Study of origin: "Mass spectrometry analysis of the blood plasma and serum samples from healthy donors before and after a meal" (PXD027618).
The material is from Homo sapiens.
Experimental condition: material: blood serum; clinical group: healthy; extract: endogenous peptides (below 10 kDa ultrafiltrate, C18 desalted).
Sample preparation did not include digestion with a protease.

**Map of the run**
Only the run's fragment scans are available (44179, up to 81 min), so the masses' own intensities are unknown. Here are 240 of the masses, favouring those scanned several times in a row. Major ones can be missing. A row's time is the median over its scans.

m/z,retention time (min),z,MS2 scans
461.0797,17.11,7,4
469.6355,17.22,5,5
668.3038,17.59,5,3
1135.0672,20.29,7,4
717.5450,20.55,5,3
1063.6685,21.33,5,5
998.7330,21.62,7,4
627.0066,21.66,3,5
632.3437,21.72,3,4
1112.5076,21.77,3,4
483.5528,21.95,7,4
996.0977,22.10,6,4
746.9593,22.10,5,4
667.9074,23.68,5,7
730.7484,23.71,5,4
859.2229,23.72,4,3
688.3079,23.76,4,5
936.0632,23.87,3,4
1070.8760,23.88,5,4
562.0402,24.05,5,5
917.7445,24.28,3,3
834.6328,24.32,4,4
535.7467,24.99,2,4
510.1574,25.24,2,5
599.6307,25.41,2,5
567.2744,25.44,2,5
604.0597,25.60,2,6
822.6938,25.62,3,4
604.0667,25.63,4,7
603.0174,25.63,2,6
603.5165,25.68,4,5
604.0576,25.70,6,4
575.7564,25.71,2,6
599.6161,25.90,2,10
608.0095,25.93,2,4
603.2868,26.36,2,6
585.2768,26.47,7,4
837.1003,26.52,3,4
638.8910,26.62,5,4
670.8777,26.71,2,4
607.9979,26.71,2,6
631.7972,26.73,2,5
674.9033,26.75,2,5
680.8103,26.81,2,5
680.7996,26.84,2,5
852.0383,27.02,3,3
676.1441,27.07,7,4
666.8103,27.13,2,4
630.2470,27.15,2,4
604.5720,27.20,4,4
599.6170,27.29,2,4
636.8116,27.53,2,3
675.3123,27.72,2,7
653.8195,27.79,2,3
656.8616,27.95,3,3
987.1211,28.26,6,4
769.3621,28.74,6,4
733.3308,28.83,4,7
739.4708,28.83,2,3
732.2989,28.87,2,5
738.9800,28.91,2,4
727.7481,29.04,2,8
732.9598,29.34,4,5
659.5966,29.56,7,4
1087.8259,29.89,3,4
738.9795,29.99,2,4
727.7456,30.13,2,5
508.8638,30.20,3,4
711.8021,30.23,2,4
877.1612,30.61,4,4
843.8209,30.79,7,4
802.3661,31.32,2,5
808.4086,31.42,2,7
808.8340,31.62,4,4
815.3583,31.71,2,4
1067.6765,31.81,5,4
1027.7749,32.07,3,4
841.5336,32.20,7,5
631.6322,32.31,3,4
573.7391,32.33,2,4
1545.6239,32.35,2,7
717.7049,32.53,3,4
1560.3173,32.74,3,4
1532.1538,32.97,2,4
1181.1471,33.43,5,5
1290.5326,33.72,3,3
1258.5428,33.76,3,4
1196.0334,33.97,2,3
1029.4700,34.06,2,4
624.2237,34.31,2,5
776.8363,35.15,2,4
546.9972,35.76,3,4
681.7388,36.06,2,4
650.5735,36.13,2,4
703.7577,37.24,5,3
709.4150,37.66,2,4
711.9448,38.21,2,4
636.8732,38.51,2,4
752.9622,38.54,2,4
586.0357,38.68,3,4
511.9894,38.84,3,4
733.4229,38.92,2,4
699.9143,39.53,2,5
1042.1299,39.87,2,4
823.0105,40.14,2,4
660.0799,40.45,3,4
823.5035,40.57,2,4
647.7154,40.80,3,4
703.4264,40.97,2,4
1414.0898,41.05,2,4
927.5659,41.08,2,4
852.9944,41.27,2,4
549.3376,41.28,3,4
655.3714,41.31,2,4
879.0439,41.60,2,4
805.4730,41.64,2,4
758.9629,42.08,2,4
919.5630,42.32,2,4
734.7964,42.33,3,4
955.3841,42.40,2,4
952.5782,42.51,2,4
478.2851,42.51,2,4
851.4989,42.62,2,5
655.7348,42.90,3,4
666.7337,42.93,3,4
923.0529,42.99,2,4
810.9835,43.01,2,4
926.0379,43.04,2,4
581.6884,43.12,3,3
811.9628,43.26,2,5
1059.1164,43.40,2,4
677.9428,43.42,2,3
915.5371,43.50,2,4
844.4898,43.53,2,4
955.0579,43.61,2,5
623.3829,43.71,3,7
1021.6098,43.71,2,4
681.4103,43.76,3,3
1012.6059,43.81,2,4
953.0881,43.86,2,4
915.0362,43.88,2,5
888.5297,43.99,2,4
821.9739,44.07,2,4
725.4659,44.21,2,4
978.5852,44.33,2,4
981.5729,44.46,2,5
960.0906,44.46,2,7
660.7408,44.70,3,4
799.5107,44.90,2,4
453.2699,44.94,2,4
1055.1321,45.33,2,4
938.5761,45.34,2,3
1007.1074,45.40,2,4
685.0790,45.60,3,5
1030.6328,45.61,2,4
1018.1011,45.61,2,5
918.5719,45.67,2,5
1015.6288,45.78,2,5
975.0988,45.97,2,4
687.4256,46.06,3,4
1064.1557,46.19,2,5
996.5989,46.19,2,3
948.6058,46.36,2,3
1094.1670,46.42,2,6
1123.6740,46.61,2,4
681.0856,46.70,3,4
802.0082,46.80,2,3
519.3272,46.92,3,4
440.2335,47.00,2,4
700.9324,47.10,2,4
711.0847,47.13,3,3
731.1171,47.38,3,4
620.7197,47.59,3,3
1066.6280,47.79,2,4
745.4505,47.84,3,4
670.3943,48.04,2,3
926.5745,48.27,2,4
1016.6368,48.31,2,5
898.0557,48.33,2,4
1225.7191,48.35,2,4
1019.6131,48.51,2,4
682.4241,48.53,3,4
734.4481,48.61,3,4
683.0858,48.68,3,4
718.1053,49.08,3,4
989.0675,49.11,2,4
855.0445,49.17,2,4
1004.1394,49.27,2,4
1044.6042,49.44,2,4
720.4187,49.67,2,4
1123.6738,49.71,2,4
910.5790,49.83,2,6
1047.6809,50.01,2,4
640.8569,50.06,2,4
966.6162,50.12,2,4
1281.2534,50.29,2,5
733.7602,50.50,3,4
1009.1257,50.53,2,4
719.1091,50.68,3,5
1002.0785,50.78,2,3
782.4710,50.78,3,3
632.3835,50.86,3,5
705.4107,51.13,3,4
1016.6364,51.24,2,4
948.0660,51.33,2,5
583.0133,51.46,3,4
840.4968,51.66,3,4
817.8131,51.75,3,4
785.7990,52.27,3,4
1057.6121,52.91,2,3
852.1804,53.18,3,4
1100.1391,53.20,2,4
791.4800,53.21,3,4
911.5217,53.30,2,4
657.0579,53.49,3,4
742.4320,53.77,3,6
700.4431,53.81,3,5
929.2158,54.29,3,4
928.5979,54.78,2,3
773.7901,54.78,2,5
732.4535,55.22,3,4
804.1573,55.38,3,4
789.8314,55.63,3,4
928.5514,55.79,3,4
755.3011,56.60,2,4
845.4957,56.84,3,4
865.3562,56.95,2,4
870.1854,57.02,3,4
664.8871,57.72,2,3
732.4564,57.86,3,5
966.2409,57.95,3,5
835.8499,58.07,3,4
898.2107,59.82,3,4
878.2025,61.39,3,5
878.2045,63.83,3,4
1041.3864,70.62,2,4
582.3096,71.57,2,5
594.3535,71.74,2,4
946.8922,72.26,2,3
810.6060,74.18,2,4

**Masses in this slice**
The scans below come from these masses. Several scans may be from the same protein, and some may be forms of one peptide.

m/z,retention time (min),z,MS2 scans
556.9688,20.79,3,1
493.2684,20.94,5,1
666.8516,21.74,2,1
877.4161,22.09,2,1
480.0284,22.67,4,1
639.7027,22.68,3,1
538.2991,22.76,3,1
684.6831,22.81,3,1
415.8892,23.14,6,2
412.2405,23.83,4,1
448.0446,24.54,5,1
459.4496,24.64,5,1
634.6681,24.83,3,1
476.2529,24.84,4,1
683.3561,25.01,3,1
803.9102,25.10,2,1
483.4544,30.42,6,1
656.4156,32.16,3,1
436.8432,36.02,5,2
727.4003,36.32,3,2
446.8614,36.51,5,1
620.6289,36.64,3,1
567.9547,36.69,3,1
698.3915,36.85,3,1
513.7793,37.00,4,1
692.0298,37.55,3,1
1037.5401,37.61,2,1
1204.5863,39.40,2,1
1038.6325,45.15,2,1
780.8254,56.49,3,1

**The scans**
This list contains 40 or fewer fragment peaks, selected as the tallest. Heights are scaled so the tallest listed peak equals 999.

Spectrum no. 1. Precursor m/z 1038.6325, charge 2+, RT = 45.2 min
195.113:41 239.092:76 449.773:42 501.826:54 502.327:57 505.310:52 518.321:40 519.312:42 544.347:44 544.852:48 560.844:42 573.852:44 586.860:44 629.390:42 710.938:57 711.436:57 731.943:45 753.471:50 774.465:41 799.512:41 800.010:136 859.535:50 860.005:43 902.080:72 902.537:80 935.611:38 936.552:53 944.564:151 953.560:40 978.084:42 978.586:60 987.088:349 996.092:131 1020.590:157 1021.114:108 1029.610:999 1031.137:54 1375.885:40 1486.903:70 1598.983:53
Likeliest peptide: unassigned

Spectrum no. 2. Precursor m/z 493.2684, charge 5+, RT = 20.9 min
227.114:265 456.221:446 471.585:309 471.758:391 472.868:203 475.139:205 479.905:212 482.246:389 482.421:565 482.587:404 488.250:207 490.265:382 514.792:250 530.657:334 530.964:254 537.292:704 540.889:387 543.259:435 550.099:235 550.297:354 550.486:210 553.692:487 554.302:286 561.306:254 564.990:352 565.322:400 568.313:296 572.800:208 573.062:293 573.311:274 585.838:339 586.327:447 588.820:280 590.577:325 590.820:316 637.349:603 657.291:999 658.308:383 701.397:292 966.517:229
Likeliest peptide: SRPDSNIYKKPPIYKQRESVG
Chance of being right: 90%
From: Dematin (DMTN, Q08495)
Peak assignments: 657.291 b6; 637.349 y11 2+; 456.221 b4; 543.259 b5; 565.322 y14 3+ M+1; 658.308 y6-NH3; 564.990 y14 3+; 701.397 y12 2+; 588.820 y10 2+; 227.114 b2-NH3; 966.517 y8

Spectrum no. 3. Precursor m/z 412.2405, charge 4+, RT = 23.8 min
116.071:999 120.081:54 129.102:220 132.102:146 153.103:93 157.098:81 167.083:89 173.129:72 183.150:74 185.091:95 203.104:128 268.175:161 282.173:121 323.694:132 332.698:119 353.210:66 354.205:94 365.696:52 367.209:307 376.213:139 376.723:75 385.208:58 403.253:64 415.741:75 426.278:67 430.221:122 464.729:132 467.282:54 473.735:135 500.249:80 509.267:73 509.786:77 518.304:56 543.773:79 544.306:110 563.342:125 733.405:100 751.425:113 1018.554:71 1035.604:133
Likeliest peptide: KNKADKPLSIHPQGI
Chance of being right: 60%
From: Coagulation factor V (F5, P12259), if the peptide is right
Peak assignments: 367.209 y7-H2O 2+; 132.102 y1; 376.213 y7 2+; 332.698 y6 2+; 733.405 y7-H2O

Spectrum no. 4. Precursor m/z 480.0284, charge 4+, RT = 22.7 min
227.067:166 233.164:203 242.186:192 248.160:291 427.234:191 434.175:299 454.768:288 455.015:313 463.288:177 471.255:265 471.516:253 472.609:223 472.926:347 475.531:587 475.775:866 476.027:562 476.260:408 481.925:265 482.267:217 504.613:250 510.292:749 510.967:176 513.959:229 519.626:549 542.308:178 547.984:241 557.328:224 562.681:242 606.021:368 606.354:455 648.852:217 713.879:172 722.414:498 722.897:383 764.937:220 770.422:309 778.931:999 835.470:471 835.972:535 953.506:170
Likeliest peptide: [Gln->pyro-Glu]-QDGGKSRLKKSQFLIKT
Chance of being right: 90%
From: Coagulation factor V (F5, P12259)
Peak assignments: 778.931 b14 2+; 475.775 precursor-NH3 4+; 475.531 precursor-H2O 4+; 476.027 precursor-NH3 4+ M+1; 519.626 b14 3+; 835.972 b15 2+ M+1; 835.470 b15 2+; 770.422 b14-NH3 2+; 248.160 y2; 481.925 b13 3+; 557.328 b15 3+; 648.852 b12 2+; 713.879 b13-NH3 2+; 953.506 b9; 227.067 b2

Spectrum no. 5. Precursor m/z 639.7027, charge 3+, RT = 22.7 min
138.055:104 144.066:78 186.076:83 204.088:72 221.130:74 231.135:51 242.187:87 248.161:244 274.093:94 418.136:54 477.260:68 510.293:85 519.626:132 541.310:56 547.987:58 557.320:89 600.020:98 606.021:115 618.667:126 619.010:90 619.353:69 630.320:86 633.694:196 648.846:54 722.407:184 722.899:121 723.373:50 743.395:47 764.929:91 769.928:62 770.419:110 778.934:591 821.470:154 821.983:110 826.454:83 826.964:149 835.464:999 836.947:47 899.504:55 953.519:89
The same neutral mass as scan 4, at another charge and at about the same time. Shared peaks include scan 4's b9, b12 2+, b14 2+, b15 2+ and y2.
Likeliest peptide: [Gln->pyro-Glu]-QDGGKSRLKKSQFLIKT
Chance of being right: 90%
From: Coagulation factor V (F5, P12259)
Peak assignments: 835.464 b15 2+; 778.934 b14 2+; 248.161 y2; 633.694 precursor-H2O 3+; 826.964 b15-NH3 2+; 770.419 b14-NH3 2+; 953.519 b9; 242.187 int LK; 826.454 b15-H2O 2+; 477.260 b9 2+; 769.928 b14-H2O 2+; 541.310 b10 2+; 899.504 b16 2+; 648.846 b12 2+; 231.135 y2-NH3

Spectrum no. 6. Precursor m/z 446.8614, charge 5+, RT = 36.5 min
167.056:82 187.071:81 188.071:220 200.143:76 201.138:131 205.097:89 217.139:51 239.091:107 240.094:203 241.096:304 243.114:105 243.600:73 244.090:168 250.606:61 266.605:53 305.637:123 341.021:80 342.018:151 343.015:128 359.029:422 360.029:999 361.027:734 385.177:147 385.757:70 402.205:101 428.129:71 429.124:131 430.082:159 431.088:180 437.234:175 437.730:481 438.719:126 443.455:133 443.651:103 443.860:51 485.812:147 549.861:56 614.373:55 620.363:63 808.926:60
Likeliest peptide: KMILKEEMEKSLPIRRKT
Chance of being right: 60%
From: Dematin (DMTN, Q08495), if the peptide is right
Peak assignments: 485.812 y8 2+; 443.455 precursor-NH3 5+; 243.114 b2-NH3; 443.651 precursor-NH3 5+ M+1; 385.757 y6 2+; 549.861 y9 2+; 614.373 y10 2+

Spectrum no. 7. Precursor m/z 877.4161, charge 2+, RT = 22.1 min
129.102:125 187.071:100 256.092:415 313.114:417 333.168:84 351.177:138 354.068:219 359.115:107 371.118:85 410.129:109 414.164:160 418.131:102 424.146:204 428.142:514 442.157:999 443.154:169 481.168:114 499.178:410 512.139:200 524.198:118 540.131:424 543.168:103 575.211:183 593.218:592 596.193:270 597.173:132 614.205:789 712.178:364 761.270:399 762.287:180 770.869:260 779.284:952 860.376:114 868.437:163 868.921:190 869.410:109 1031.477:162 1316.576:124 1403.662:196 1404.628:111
Likeliest peptide: unassigned

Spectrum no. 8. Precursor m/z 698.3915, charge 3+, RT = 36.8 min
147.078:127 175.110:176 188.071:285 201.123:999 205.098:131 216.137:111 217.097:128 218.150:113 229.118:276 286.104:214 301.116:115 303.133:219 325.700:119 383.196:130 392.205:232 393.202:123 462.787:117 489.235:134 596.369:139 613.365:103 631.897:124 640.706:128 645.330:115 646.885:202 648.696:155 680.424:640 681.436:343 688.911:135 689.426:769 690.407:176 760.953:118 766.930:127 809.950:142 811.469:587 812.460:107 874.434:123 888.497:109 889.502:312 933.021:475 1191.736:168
Likeliest peptide: DLSGVTEEAPLKLSKAVHKA
Chance of being right: 90%
From: Alpha-1-antitrypsin (SERPINA1, P01009)
Peak assignments: 201.123 a2; 811.469 y15 2+; 933.021 y18 2+; 889.502 y17 2+; 229.118 b2; 1191.736 y11; 631.897 y12 2+; 760.953 y14 2+; 218.150 y2

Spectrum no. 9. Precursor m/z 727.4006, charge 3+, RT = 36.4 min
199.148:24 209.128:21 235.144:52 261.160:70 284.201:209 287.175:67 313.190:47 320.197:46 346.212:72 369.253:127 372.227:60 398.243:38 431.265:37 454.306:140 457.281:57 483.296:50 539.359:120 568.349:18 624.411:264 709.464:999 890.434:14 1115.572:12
Likeliest peptide: KYYLQGAKIPKPEASFSPR
Chance of being right: 60%
From: Inter-alpha-trypsin inhibitor heavy chain H4 (ITIH4, Q14624), if the peptide is right
Peak assignments: 890.434 y8; 1115.572 y10

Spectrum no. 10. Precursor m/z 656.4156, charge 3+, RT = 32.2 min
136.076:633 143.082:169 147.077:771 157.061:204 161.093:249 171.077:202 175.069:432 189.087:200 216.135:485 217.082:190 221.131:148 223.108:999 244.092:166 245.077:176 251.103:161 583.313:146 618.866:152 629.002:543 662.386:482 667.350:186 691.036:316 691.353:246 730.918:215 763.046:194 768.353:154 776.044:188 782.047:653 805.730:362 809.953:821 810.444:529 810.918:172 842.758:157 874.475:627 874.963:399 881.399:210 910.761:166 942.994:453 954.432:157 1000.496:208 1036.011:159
Likeliest peptide: AAGAVAVFLILRIWVVLR
Chance of being right: 50%
Not ruled out: PPAPVVPLLAGAVAVLVALSL [10%]
More than one peptide fits the precursor and some of the fragments.
From: UDP-N-acetylglucosamine transferase subunit ALG14 (ALG14, Q96F25), if the peptide is right
Peak assignments for the leading candidate: 143.082 b2

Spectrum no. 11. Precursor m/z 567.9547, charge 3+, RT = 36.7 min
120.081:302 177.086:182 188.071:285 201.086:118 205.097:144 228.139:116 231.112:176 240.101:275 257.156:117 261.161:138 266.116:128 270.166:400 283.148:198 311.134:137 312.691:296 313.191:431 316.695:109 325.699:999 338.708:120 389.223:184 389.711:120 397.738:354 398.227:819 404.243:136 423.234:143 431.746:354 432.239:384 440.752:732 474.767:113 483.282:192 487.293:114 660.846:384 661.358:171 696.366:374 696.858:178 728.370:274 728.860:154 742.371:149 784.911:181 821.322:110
Likeliest peptide: [Gln->pyro-Glu]-QAGAAGSRMNFRPGVLS
Chance of being right: 90%
From: Inter-alpha-trypsin inhibitor heavy chain H4 (ITIH4, Q14624)
Peak assignments: 660.846 y12 2+; 696.366 y13 2+; 120.081 imm(F); 240.101 b3; 742.371 b15 2+; 311.134 b4

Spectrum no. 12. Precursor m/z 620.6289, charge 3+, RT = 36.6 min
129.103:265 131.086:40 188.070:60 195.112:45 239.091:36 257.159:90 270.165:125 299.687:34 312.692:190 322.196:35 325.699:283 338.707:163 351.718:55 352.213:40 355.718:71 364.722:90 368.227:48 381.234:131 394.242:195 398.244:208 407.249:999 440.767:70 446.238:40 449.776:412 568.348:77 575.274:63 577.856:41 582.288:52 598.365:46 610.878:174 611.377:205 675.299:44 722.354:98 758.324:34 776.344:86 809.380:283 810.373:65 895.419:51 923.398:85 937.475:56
Likeliest peptide: DMRNSATFKSFEDRVG
Chance of being right: 90%
From: Tumor protein D54 (TPD52L2, O43399)
Peak assignments: 809.380 y7; 722.354 y6; 776.344 b7; 923.398 b8; 575.274 y5; 937.475 y8; 582.288 y15 3+; 675.299 b6; 446.238 y4; 758.324 b7-H2O

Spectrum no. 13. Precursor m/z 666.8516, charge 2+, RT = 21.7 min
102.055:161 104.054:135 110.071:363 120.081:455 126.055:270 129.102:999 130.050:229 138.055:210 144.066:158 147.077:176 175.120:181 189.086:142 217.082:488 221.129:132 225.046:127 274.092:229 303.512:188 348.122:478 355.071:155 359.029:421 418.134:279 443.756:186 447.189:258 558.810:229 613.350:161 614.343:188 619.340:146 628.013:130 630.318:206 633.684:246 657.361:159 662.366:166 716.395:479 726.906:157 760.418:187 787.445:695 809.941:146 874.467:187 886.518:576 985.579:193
Likeliest peptide: SEMVVAGKLQDR
Chance of being right: 99%
From: Inter-alpha-trypsin inhibitor heavy chain H4 (ITIH4, Q14624)
Peak assignments: 787.445 y7; 886.518 y8; 217.082 b2; 716.395 y6; 348.122 b3; 447.189 b4; 558.810 y10 2+; 985.579 y9; 443.756 y8 2+; 175.120 y1; 102.055 imm(E); 189.086 a2; 104.054 imm(M)

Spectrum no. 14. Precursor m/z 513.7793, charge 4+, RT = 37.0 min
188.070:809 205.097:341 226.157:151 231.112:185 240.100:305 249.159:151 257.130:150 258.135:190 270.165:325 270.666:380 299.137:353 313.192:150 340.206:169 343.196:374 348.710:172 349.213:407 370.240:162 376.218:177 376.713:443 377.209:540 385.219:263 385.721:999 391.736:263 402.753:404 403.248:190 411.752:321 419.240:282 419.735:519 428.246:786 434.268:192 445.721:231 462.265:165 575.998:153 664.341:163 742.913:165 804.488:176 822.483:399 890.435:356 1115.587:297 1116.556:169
Likeliest peptide: YYLQGAKIPKPEASFSPR
Chance of being right: 90%
From: Inter-alpha-trypsin inhibitor heavy chain H4 (ITIH4, Q14624)
Peak assignments: 890.435 y8; 299.137 a2; 1115.587 y10; 445.721 y8 2+; 742.913 y14 2+; 664.341 y6; 575.998 y16 3+

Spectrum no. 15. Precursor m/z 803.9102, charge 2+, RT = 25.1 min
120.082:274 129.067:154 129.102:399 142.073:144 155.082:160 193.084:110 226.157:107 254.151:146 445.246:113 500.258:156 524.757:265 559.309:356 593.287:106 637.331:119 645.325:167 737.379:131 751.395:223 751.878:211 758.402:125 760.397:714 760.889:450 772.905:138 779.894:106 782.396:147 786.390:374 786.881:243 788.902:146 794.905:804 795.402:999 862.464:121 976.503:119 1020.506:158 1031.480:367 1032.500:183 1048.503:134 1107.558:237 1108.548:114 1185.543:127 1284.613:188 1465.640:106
Likeliest peptide: GAAGSRMNFRPGVLSS
Chance of being right: 90%
From: Inter-alpha-trypsin inhibitor heavy chain H4 (ITIH4, Q14624)
Peak assignments: 795.402 precursor-NH3 2+; 794.905 precursor-H2O 2+; 1031.480 b10-NH3; 559.309 y6; 120.082 imm(F); 524.757 b10 2+; 1107.558 y10; 751.395 b15 2+; 1284.613 b13-NH3; 155.082 int PG; 500.258 b6; 129.067 b2; 254.151 int PGV; 1048.503 b10; 1185.543 b12-NH3; 862.464 y8; 976.503 y9; 193.084 y2; 593.287 b12-NH3 2+

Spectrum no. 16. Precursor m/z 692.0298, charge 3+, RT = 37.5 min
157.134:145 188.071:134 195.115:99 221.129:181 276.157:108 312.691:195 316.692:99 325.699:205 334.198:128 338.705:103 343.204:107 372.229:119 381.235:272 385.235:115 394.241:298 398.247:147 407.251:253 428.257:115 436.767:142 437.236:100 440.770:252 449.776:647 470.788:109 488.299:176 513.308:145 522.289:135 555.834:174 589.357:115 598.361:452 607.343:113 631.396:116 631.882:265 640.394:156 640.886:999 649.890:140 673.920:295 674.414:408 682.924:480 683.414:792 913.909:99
Likeliest peptide: ALKDEEKMELQEIQLKE
Chance of being right: 60%
From: Tropomyosin alpha-3 chain (TPM3, P06753), if the peptide is right
Peak assignments: 157.134 a2; 428.257 b4; 276.157 y2

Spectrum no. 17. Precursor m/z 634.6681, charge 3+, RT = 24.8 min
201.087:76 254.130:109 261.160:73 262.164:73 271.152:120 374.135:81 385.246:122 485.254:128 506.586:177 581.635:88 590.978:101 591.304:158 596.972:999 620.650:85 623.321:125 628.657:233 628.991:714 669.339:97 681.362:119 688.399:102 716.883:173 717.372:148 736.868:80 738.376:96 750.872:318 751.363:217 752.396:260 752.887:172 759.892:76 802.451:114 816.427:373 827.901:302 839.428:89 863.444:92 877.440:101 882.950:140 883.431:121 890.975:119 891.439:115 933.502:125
Likeliest peptide: NRQAGAAGSRMNFRPGVL
Chance of being right: 90%
From: Inter-alpha-trypsin inhibitor heavy chain H4 (ITIH4, Q14624)
Peak assignments: 628.991 precursor-NH3 3+; 816.427 y16 2+; 750.872 b14-NH3 2+; 827.901 b16-NH3 2+; 752.396 y15 2+; 628.657 precursor-H2O 3+; 716.883 y14 2+; 485.254 b10 2+; 933.502 y8; 385.246 y4; 271.152 b2; 802.451 y7; 254.130 b2-NH3; 877.440 b17-NH3 2+; 669.339 b7

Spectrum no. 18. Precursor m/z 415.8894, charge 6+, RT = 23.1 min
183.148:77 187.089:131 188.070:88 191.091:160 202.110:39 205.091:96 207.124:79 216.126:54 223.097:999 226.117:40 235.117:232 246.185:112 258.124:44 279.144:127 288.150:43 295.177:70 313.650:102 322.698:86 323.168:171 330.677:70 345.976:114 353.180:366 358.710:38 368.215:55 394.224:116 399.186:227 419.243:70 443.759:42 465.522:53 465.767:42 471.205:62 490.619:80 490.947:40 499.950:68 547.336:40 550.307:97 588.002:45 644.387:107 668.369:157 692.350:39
Likeliest peptide: AWGESTPLANKPGKQSGHPKFPR
Chance of being right: 90%
From: Coagulation factor V (F5, P12259)
Peak assignments: 668.369 y12 2+; 644.387 y5; 550.307 y15 3+; 322.698 y5 2+; 419.243 y3; 588.002 y16 3+; 258.124 b2; 547.336 y4

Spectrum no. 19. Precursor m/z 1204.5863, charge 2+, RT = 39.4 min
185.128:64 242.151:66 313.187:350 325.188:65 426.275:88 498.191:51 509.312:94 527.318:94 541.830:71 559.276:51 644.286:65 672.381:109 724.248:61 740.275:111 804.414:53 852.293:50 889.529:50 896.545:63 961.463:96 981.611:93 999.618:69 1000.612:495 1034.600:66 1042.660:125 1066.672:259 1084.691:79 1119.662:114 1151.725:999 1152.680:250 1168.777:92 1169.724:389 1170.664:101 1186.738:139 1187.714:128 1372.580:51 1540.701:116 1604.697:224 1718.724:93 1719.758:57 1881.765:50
Likeliest peptide: AIQLTYNPDESSKPNM[Oxidation]IDAATL
Chance of being right: 90%
From: Fibrinogen gamma chain (FGG, P02679)
Peak assignments: 313.187 b3; 961.463 y9; 527.318 b5; 509.312 b5-H2O; 426.275 b4; 185.128 b2

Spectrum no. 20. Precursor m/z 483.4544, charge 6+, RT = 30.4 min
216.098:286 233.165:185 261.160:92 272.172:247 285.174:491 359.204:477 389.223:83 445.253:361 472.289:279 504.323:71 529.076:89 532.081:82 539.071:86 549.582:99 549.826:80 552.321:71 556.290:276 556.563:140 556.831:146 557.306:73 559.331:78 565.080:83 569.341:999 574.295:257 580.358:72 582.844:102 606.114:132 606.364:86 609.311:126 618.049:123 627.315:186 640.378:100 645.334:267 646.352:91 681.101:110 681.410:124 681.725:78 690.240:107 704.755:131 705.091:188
Likeliest peptide: SQFLIKTRKKKKEKHTHHAPLSPR
Chance of being right: 90%
From: Coagulation factor V (F5, P12259)
Peak assignments: 569.341 y5; 285.174 y5 2+; 359.204 y3; 216.098 b2; 472.289 y4; 272.172 y2; 233.165 int FL-CO; 640.378 y6; 261.160 int FL; 389.223 y7 2+

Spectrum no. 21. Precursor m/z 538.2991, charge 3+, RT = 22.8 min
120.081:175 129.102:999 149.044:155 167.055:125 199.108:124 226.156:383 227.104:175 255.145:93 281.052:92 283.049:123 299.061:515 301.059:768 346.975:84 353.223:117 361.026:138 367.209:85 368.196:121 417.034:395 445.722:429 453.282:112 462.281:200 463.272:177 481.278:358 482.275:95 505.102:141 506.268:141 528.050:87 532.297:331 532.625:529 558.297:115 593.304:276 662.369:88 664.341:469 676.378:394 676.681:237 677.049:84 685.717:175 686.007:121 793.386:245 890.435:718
Relative to scan 14, the neutral mass is about 439.21 Da lighter. The peaks in common include that scan's y6, y8 and y8 2+.
Likeliest peptide: QGAKIPKPEASFSPR
Chance of being right: 90%
From: Inter-alpha-trypsin inhibitor heavy chain H4 (ITIH4, Q14624)
Peak assignments: 890.435 y8; 532.625 precursor-NH3 3+; 664.341 y6; 445.722 y8 2+; 226.156 int PK; 481.278 b5-NH3; 532.297 precursor-H2O 3+; 593.304 y5; 793.386 y7; 227.104 int PE; 120.081 imm(F); 506.268 y4; 199.108 int PE-CO; 368.196 b4-NH3; 353.223 b7-H2O 2+; 558.297 y10 2+; 255.145 y2-NH3; 367.209 b4-H2O

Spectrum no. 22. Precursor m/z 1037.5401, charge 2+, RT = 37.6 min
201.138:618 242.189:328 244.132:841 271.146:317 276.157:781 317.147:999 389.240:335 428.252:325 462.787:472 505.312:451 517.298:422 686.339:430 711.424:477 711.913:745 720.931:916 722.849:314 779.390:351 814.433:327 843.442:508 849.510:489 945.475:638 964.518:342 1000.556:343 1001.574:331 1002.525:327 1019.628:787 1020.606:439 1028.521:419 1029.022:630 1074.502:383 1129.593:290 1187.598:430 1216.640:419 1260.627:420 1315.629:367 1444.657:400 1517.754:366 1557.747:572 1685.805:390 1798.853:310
Likeliest peptide: ALKDEEKMELQEIQLKE
Chance of being right: 99%
From: Tropomyosin alpha-3 chain (TPM3, P06753)
Peak assignments: 276.157 y2; 945.475 b8; 1029.022 precursor-NH3 2+; 1187.598 b10; 686.339 b6; 517.298 y4; 1260.627 y10; 1028.521 precursor-H2O 2+; 1074.502 b9; 779.390 b13 2+; 1000.556 y8; 389.240 y3; 814.433 b7; 428.252 b4; 722.849 b12 2+; 1129.593 y9

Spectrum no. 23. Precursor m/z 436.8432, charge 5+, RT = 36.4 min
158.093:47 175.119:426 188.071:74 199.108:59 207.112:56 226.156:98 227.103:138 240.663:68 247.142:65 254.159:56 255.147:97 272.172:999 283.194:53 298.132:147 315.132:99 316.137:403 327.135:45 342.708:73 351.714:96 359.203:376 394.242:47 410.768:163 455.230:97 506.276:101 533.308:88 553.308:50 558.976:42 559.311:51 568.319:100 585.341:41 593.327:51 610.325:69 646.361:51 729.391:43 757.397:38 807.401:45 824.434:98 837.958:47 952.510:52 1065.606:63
Likeliest peptide: KYYLQGAKIPKPEASFSPR
Chance of being right: 99%
From: Inter-alpha-trypsin inhibitor heavy chain H4 (ITIH4, Q14624)
Peak assignments: 272.172 y2; 175.119 y1; 359.203 y3; 227.103 int PE; 506.276 y4; 568.319 b4; 226.156 int PK; 824.434 b7; 255.147 y2-NH3; 455.230 b3; 533.308 b9 2+; 1065.606 b9; 199.108 int PE-CO; 254.159 y2-H2O; 952.510 b8; 559.311 b15 3+ M+1; 158.093 y1-NH3; 837.958 b15 2+; 327.135 int YY; 807.401 b7-NH3; 558.976 b15 3+

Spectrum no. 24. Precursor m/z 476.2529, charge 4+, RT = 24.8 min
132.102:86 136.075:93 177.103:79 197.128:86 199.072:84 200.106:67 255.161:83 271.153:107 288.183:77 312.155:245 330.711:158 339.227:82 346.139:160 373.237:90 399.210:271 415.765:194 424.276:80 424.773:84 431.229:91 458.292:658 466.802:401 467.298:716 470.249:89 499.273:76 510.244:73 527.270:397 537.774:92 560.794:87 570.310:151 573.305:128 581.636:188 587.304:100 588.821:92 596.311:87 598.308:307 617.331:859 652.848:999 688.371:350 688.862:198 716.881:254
Likeliest peptide: NRQAGAAGSRMNFRPGVL
Chance of being right: 90%
From: Inter-alpha-trypsin inhibitor heavy chain H4 (ITIH4, Q14624)
Peak assignments: 652.848 y12 2+; 617.331 y11 2+; 527.270 b5; 688.371 y13 2+; 598.308 b6; 399.210 b3; 716.881 y14 2+; 570.310 a6; 271.153 b2; 588.821 y10 2+; 470.249 b4; 132.102 y1; 499.273 a5; 510.244 b5-NH3; 200.106 b3 2+

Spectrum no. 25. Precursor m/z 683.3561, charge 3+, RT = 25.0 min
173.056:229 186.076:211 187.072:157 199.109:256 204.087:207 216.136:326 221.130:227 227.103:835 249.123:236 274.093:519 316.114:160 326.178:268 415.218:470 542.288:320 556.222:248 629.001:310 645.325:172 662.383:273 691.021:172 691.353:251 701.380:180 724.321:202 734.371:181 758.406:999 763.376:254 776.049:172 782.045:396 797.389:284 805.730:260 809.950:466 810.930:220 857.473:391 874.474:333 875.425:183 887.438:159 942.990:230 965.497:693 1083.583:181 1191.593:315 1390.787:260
Likeliest peptide: LKPEEEAPAPEVGASKPEGI
Chance of being right: 90%
From: Vitronectin (VTN, P04004)
Peak assignments: 758.406 y8; 965.497 b9; 415.218 y4; 857.473 y9; 542.288 y11 2+; 1191.593 b11; 556.222 int PEEEA; 701.380 y7

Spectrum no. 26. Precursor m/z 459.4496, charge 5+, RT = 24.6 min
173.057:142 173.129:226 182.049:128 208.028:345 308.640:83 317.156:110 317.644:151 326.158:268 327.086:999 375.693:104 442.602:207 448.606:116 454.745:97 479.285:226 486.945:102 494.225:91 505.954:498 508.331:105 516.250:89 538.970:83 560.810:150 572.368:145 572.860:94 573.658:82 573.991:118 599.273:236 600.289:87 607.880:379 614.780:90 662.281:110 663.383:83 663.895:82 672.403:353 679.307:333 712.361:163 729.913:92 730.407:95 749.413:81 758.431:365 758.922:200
Likeliest peptide: GQKDSYVGDEAQSKRGILTLK
Chance of being right: 90%
From: Actin, cytoplasmic 2 (ACTG1, P63261) (or a close relative)
Peak assignments: 505.954 y14 3+; 607.880 y11 2+; 758.431 y14 2+; 672.403 y12 2+; 679.307 b6; 572.368 y10 2+; 448.606 y12 3+; 662.281 b6-NH3; 508.331 y9 2+; 486.945 y13 3+; 729.913 y13 2+; 494.225 int KDSY; 516.250 b5; 538.970 y15 3+; 663.895 y12-NH3 2+; 749.413 y14-H2O 2+

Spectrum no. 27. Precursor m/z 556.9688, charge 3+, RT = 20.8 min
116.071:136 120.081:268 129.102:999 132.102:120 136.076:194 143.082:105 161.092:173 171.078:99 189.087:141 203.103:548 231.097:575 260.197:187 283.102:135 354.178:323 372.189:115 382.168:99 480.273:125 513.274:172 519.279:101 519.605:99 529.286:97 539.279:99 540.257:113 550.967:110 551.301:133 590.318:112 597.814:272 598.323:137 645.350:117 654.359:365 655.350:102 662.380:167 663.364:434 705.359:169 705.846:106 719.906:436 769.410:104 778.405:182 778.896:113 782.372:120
Likeliest peptide: TELHERLAKDSEKL
Chance of being right: 90%
From: Apolipoprotein A-IV (APOA4, P06727)
Peak assignments: 231.097 b2; 203.103 a2; 719.906 y12 2+; 663.364 y11 2+; 654.359 y11-H2O 2+; 260.197 y2; 705.359 b12 2+; 551.301 precursor-NH3 3+; 480.273 y12 3+; 132.102 y1; 550.967 precursor-H2O 3+; 769.410 b13 2+

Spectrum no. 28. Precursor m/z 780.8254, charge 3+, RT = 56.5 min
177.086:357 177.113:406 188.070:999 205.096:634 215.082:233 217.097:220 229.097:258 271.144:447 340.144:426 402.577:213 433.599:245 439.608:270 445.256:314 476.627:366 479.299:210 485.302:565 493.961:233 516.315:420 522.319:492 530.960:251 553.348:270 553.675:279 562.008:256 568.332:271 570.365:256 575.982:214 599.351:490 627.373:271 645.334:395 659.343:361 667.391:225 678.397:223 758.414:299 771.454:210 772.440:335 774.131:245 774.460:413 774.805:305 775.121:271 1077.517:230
Likeliest peptide: none found

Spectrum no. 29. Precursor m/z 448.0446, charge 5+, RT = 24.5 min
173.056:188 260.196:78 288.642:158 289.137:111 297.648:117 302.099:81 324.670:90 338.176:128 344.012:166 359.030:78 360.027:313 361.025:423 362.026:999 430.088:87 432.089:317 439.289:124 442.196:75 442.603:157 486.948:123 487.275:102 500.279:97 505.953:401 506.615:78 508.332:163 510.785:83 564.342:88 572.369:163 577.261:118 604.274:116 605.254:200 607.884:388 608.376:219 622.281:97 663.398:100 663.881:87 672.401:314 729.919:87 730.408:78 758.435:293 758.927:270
Relative to scan 26, the neutral mass is about 57.02 Da lighter. The peaks in common include that scan's y9 2+, y10 2+, y11 2+, y12 2+, y13 2+, y13 3+, y14 2+ and y14 3+. Moved by the same mass: that scan's b6 to 622.281 (b5 here).
Likeliest peptide: QKDSYVGDEAQSKRGILTLK
Chance of being right: 90%
From: Actin, cytoplasmic 2 (ACTG1, P63261) (or a close relative)
Peak assignments: 505.953 y14 3+; 607.884 y11 2+; 672.401 y12 2+; 758.435 y14 2+; 605.254 b5-NH3; 508.332 y9 2+; 572.369 y10 2+; 486.948 y13 3+; 604.274 b5-H2O; 663.398 y12-H2O 2+; 622.281 b5; 663.881 y12-NH3 2+; 729.919 y13 2+; 302.099 int GDE; 260.196 y2; 442.196 b4-NH3

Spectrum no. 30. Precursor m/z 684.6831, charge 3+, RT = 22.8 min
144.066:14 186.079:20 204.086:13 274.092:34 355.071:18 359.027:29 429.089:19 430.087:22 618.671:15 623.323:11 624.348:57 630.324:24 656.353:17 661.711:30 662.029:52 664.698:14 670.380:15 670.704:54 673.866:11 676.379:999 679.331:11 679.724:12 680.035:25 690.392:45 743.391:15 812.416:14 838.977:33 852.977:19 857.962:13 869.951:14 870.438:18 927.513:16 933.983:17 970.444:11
Likeliest peptide: GQKDSYVGDEAQSKRGILT
Chance of being right: 60%
From: Actin, cytoplasmic 2 (ACTG1, P63261) (or a close relative), if the peptide is right
Peak assignments: 933.983 y17 2+; 869.951 y16 2+; 812.416 y15 2+

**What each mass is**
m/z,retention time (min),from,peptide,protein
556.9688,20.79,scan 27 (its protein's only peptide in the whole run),TELHERLAKDSEKL,APOA4 (rests on one peptide)
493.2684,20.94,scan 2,SRPDSNIYKKPPIYKQRESVG,DMTN
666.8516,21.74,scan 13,SEMVVAGKLQDR,ITIH4
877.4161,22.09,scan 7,no label,-
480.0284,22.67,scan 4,[Gln->pyro-Glu]-QDGGKSRLKKSQFLIKT,F5
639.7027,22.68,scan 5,[Gln->pyro-Glu]-QDGGKSRLKKSQFLIKT,F5
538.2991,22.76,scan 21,QGAKIPKPEASFSPR,ITIH4
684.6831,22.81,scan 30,GQKDSYVGDEAQSKRGILT (uncertain),"ACTG1 (or a close relative), if the peptide is right"
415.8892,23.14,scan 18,AWGESTPLANKPGKQSGHPKFPR,F5
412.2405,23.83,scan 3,KNKADKPLSIHPQGI (uncertain),"F5, if the peptide is right"
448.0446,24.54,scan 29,QKDSYVGDEAQSKRGILTLK,ACTG1 (or a close relative)
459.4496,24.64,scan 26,GQKDSYVGDEAQSKRGILTLK,ACTG1 (or a close relative)
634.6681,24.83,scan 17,NRQAGAAGSRMNFRPGVL,ITIH4
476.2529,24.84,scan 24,NRQAGAAGSRMNFRPGVL,ITIH4
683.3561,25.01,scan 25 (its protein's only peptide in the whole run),LKPEEEAPAPEVGASKPEGI,VTN (rests on one peptide)
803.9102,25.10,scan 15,GAAGSRMNFRPGVLSS,ITIH4
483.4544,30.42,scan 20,SQFLIKTRKKKKEKHTHHAPLSPR,F5
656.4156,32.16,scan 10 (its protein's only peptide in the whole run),AAGAVAVFLILRIWVVLR (only a guess),"ALG14, if the peptide is right (rests on one peptide)"
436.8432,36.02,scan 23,KYYLQGAKIPKPEASFSPR,ITIH4
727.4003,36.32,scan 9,KYYLQGAKIPKPEASFSPR (uncertain),"ITIH4, if the peptide is right"
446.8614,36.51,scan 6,KMILKEEMEKSLPIRRKT (uncertain),"DMTN, if the peptide is right"
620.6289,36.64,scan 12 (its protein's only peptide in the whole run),DMRNSATFKSFEDRVG,TPD52L2 (rests on one peptide)
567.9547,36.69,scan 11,[Gln->pyro-Glu]-QAGAAGSRMNFRPGVLS,ITIH4
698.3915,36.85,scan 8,DLSGVTEEAPLKLSKAVHKA,SERPINA1
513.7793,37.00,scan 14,YYLQGAKIPKPEASFSPR,ITIH4
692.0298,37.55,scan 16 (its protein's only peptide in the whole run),ALKDEEKMELQEIQLKE (uncertain),"TPM3, if the peptide is right (rests on one peptide)"
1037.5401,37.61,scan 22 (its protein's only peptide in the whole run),ALKDEEKMELQEIQLKE,TPM3 (rests on one peptide)
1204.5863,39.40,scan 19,AIQLTYNPDESSKPNM[Oxidation]IDAATL,FGG
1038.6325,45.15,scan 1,no label,-
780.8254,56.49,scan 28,no label,-

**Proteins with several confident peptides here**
- Scans 4, 5, 18 and 20: 3 peptides of Coagulation factor V (F5, P12259). These scans cover residues 981-1003 and 1013-1046 of its 2224 residues. Scan 3 may belong here too.
- Scans 11, 13, 14, 15, 17, 21, 23 and 24: 7 peptides of Inter-alpha-trypsin inhibitor heavy chain H4 (ITIH4, Q14624). These scans cover residues 489-500, 626-644 and 648-667 of its 930 residues. Scan 9 may belong here too.
- Scans 26 and 29: 2 peptides of Actin, cytoplasmic 2 (ACTG1, P63261). These scans cover residues 48-68 of its 375 residues. Each could also come from a close relative. Scan 30 may belong here too.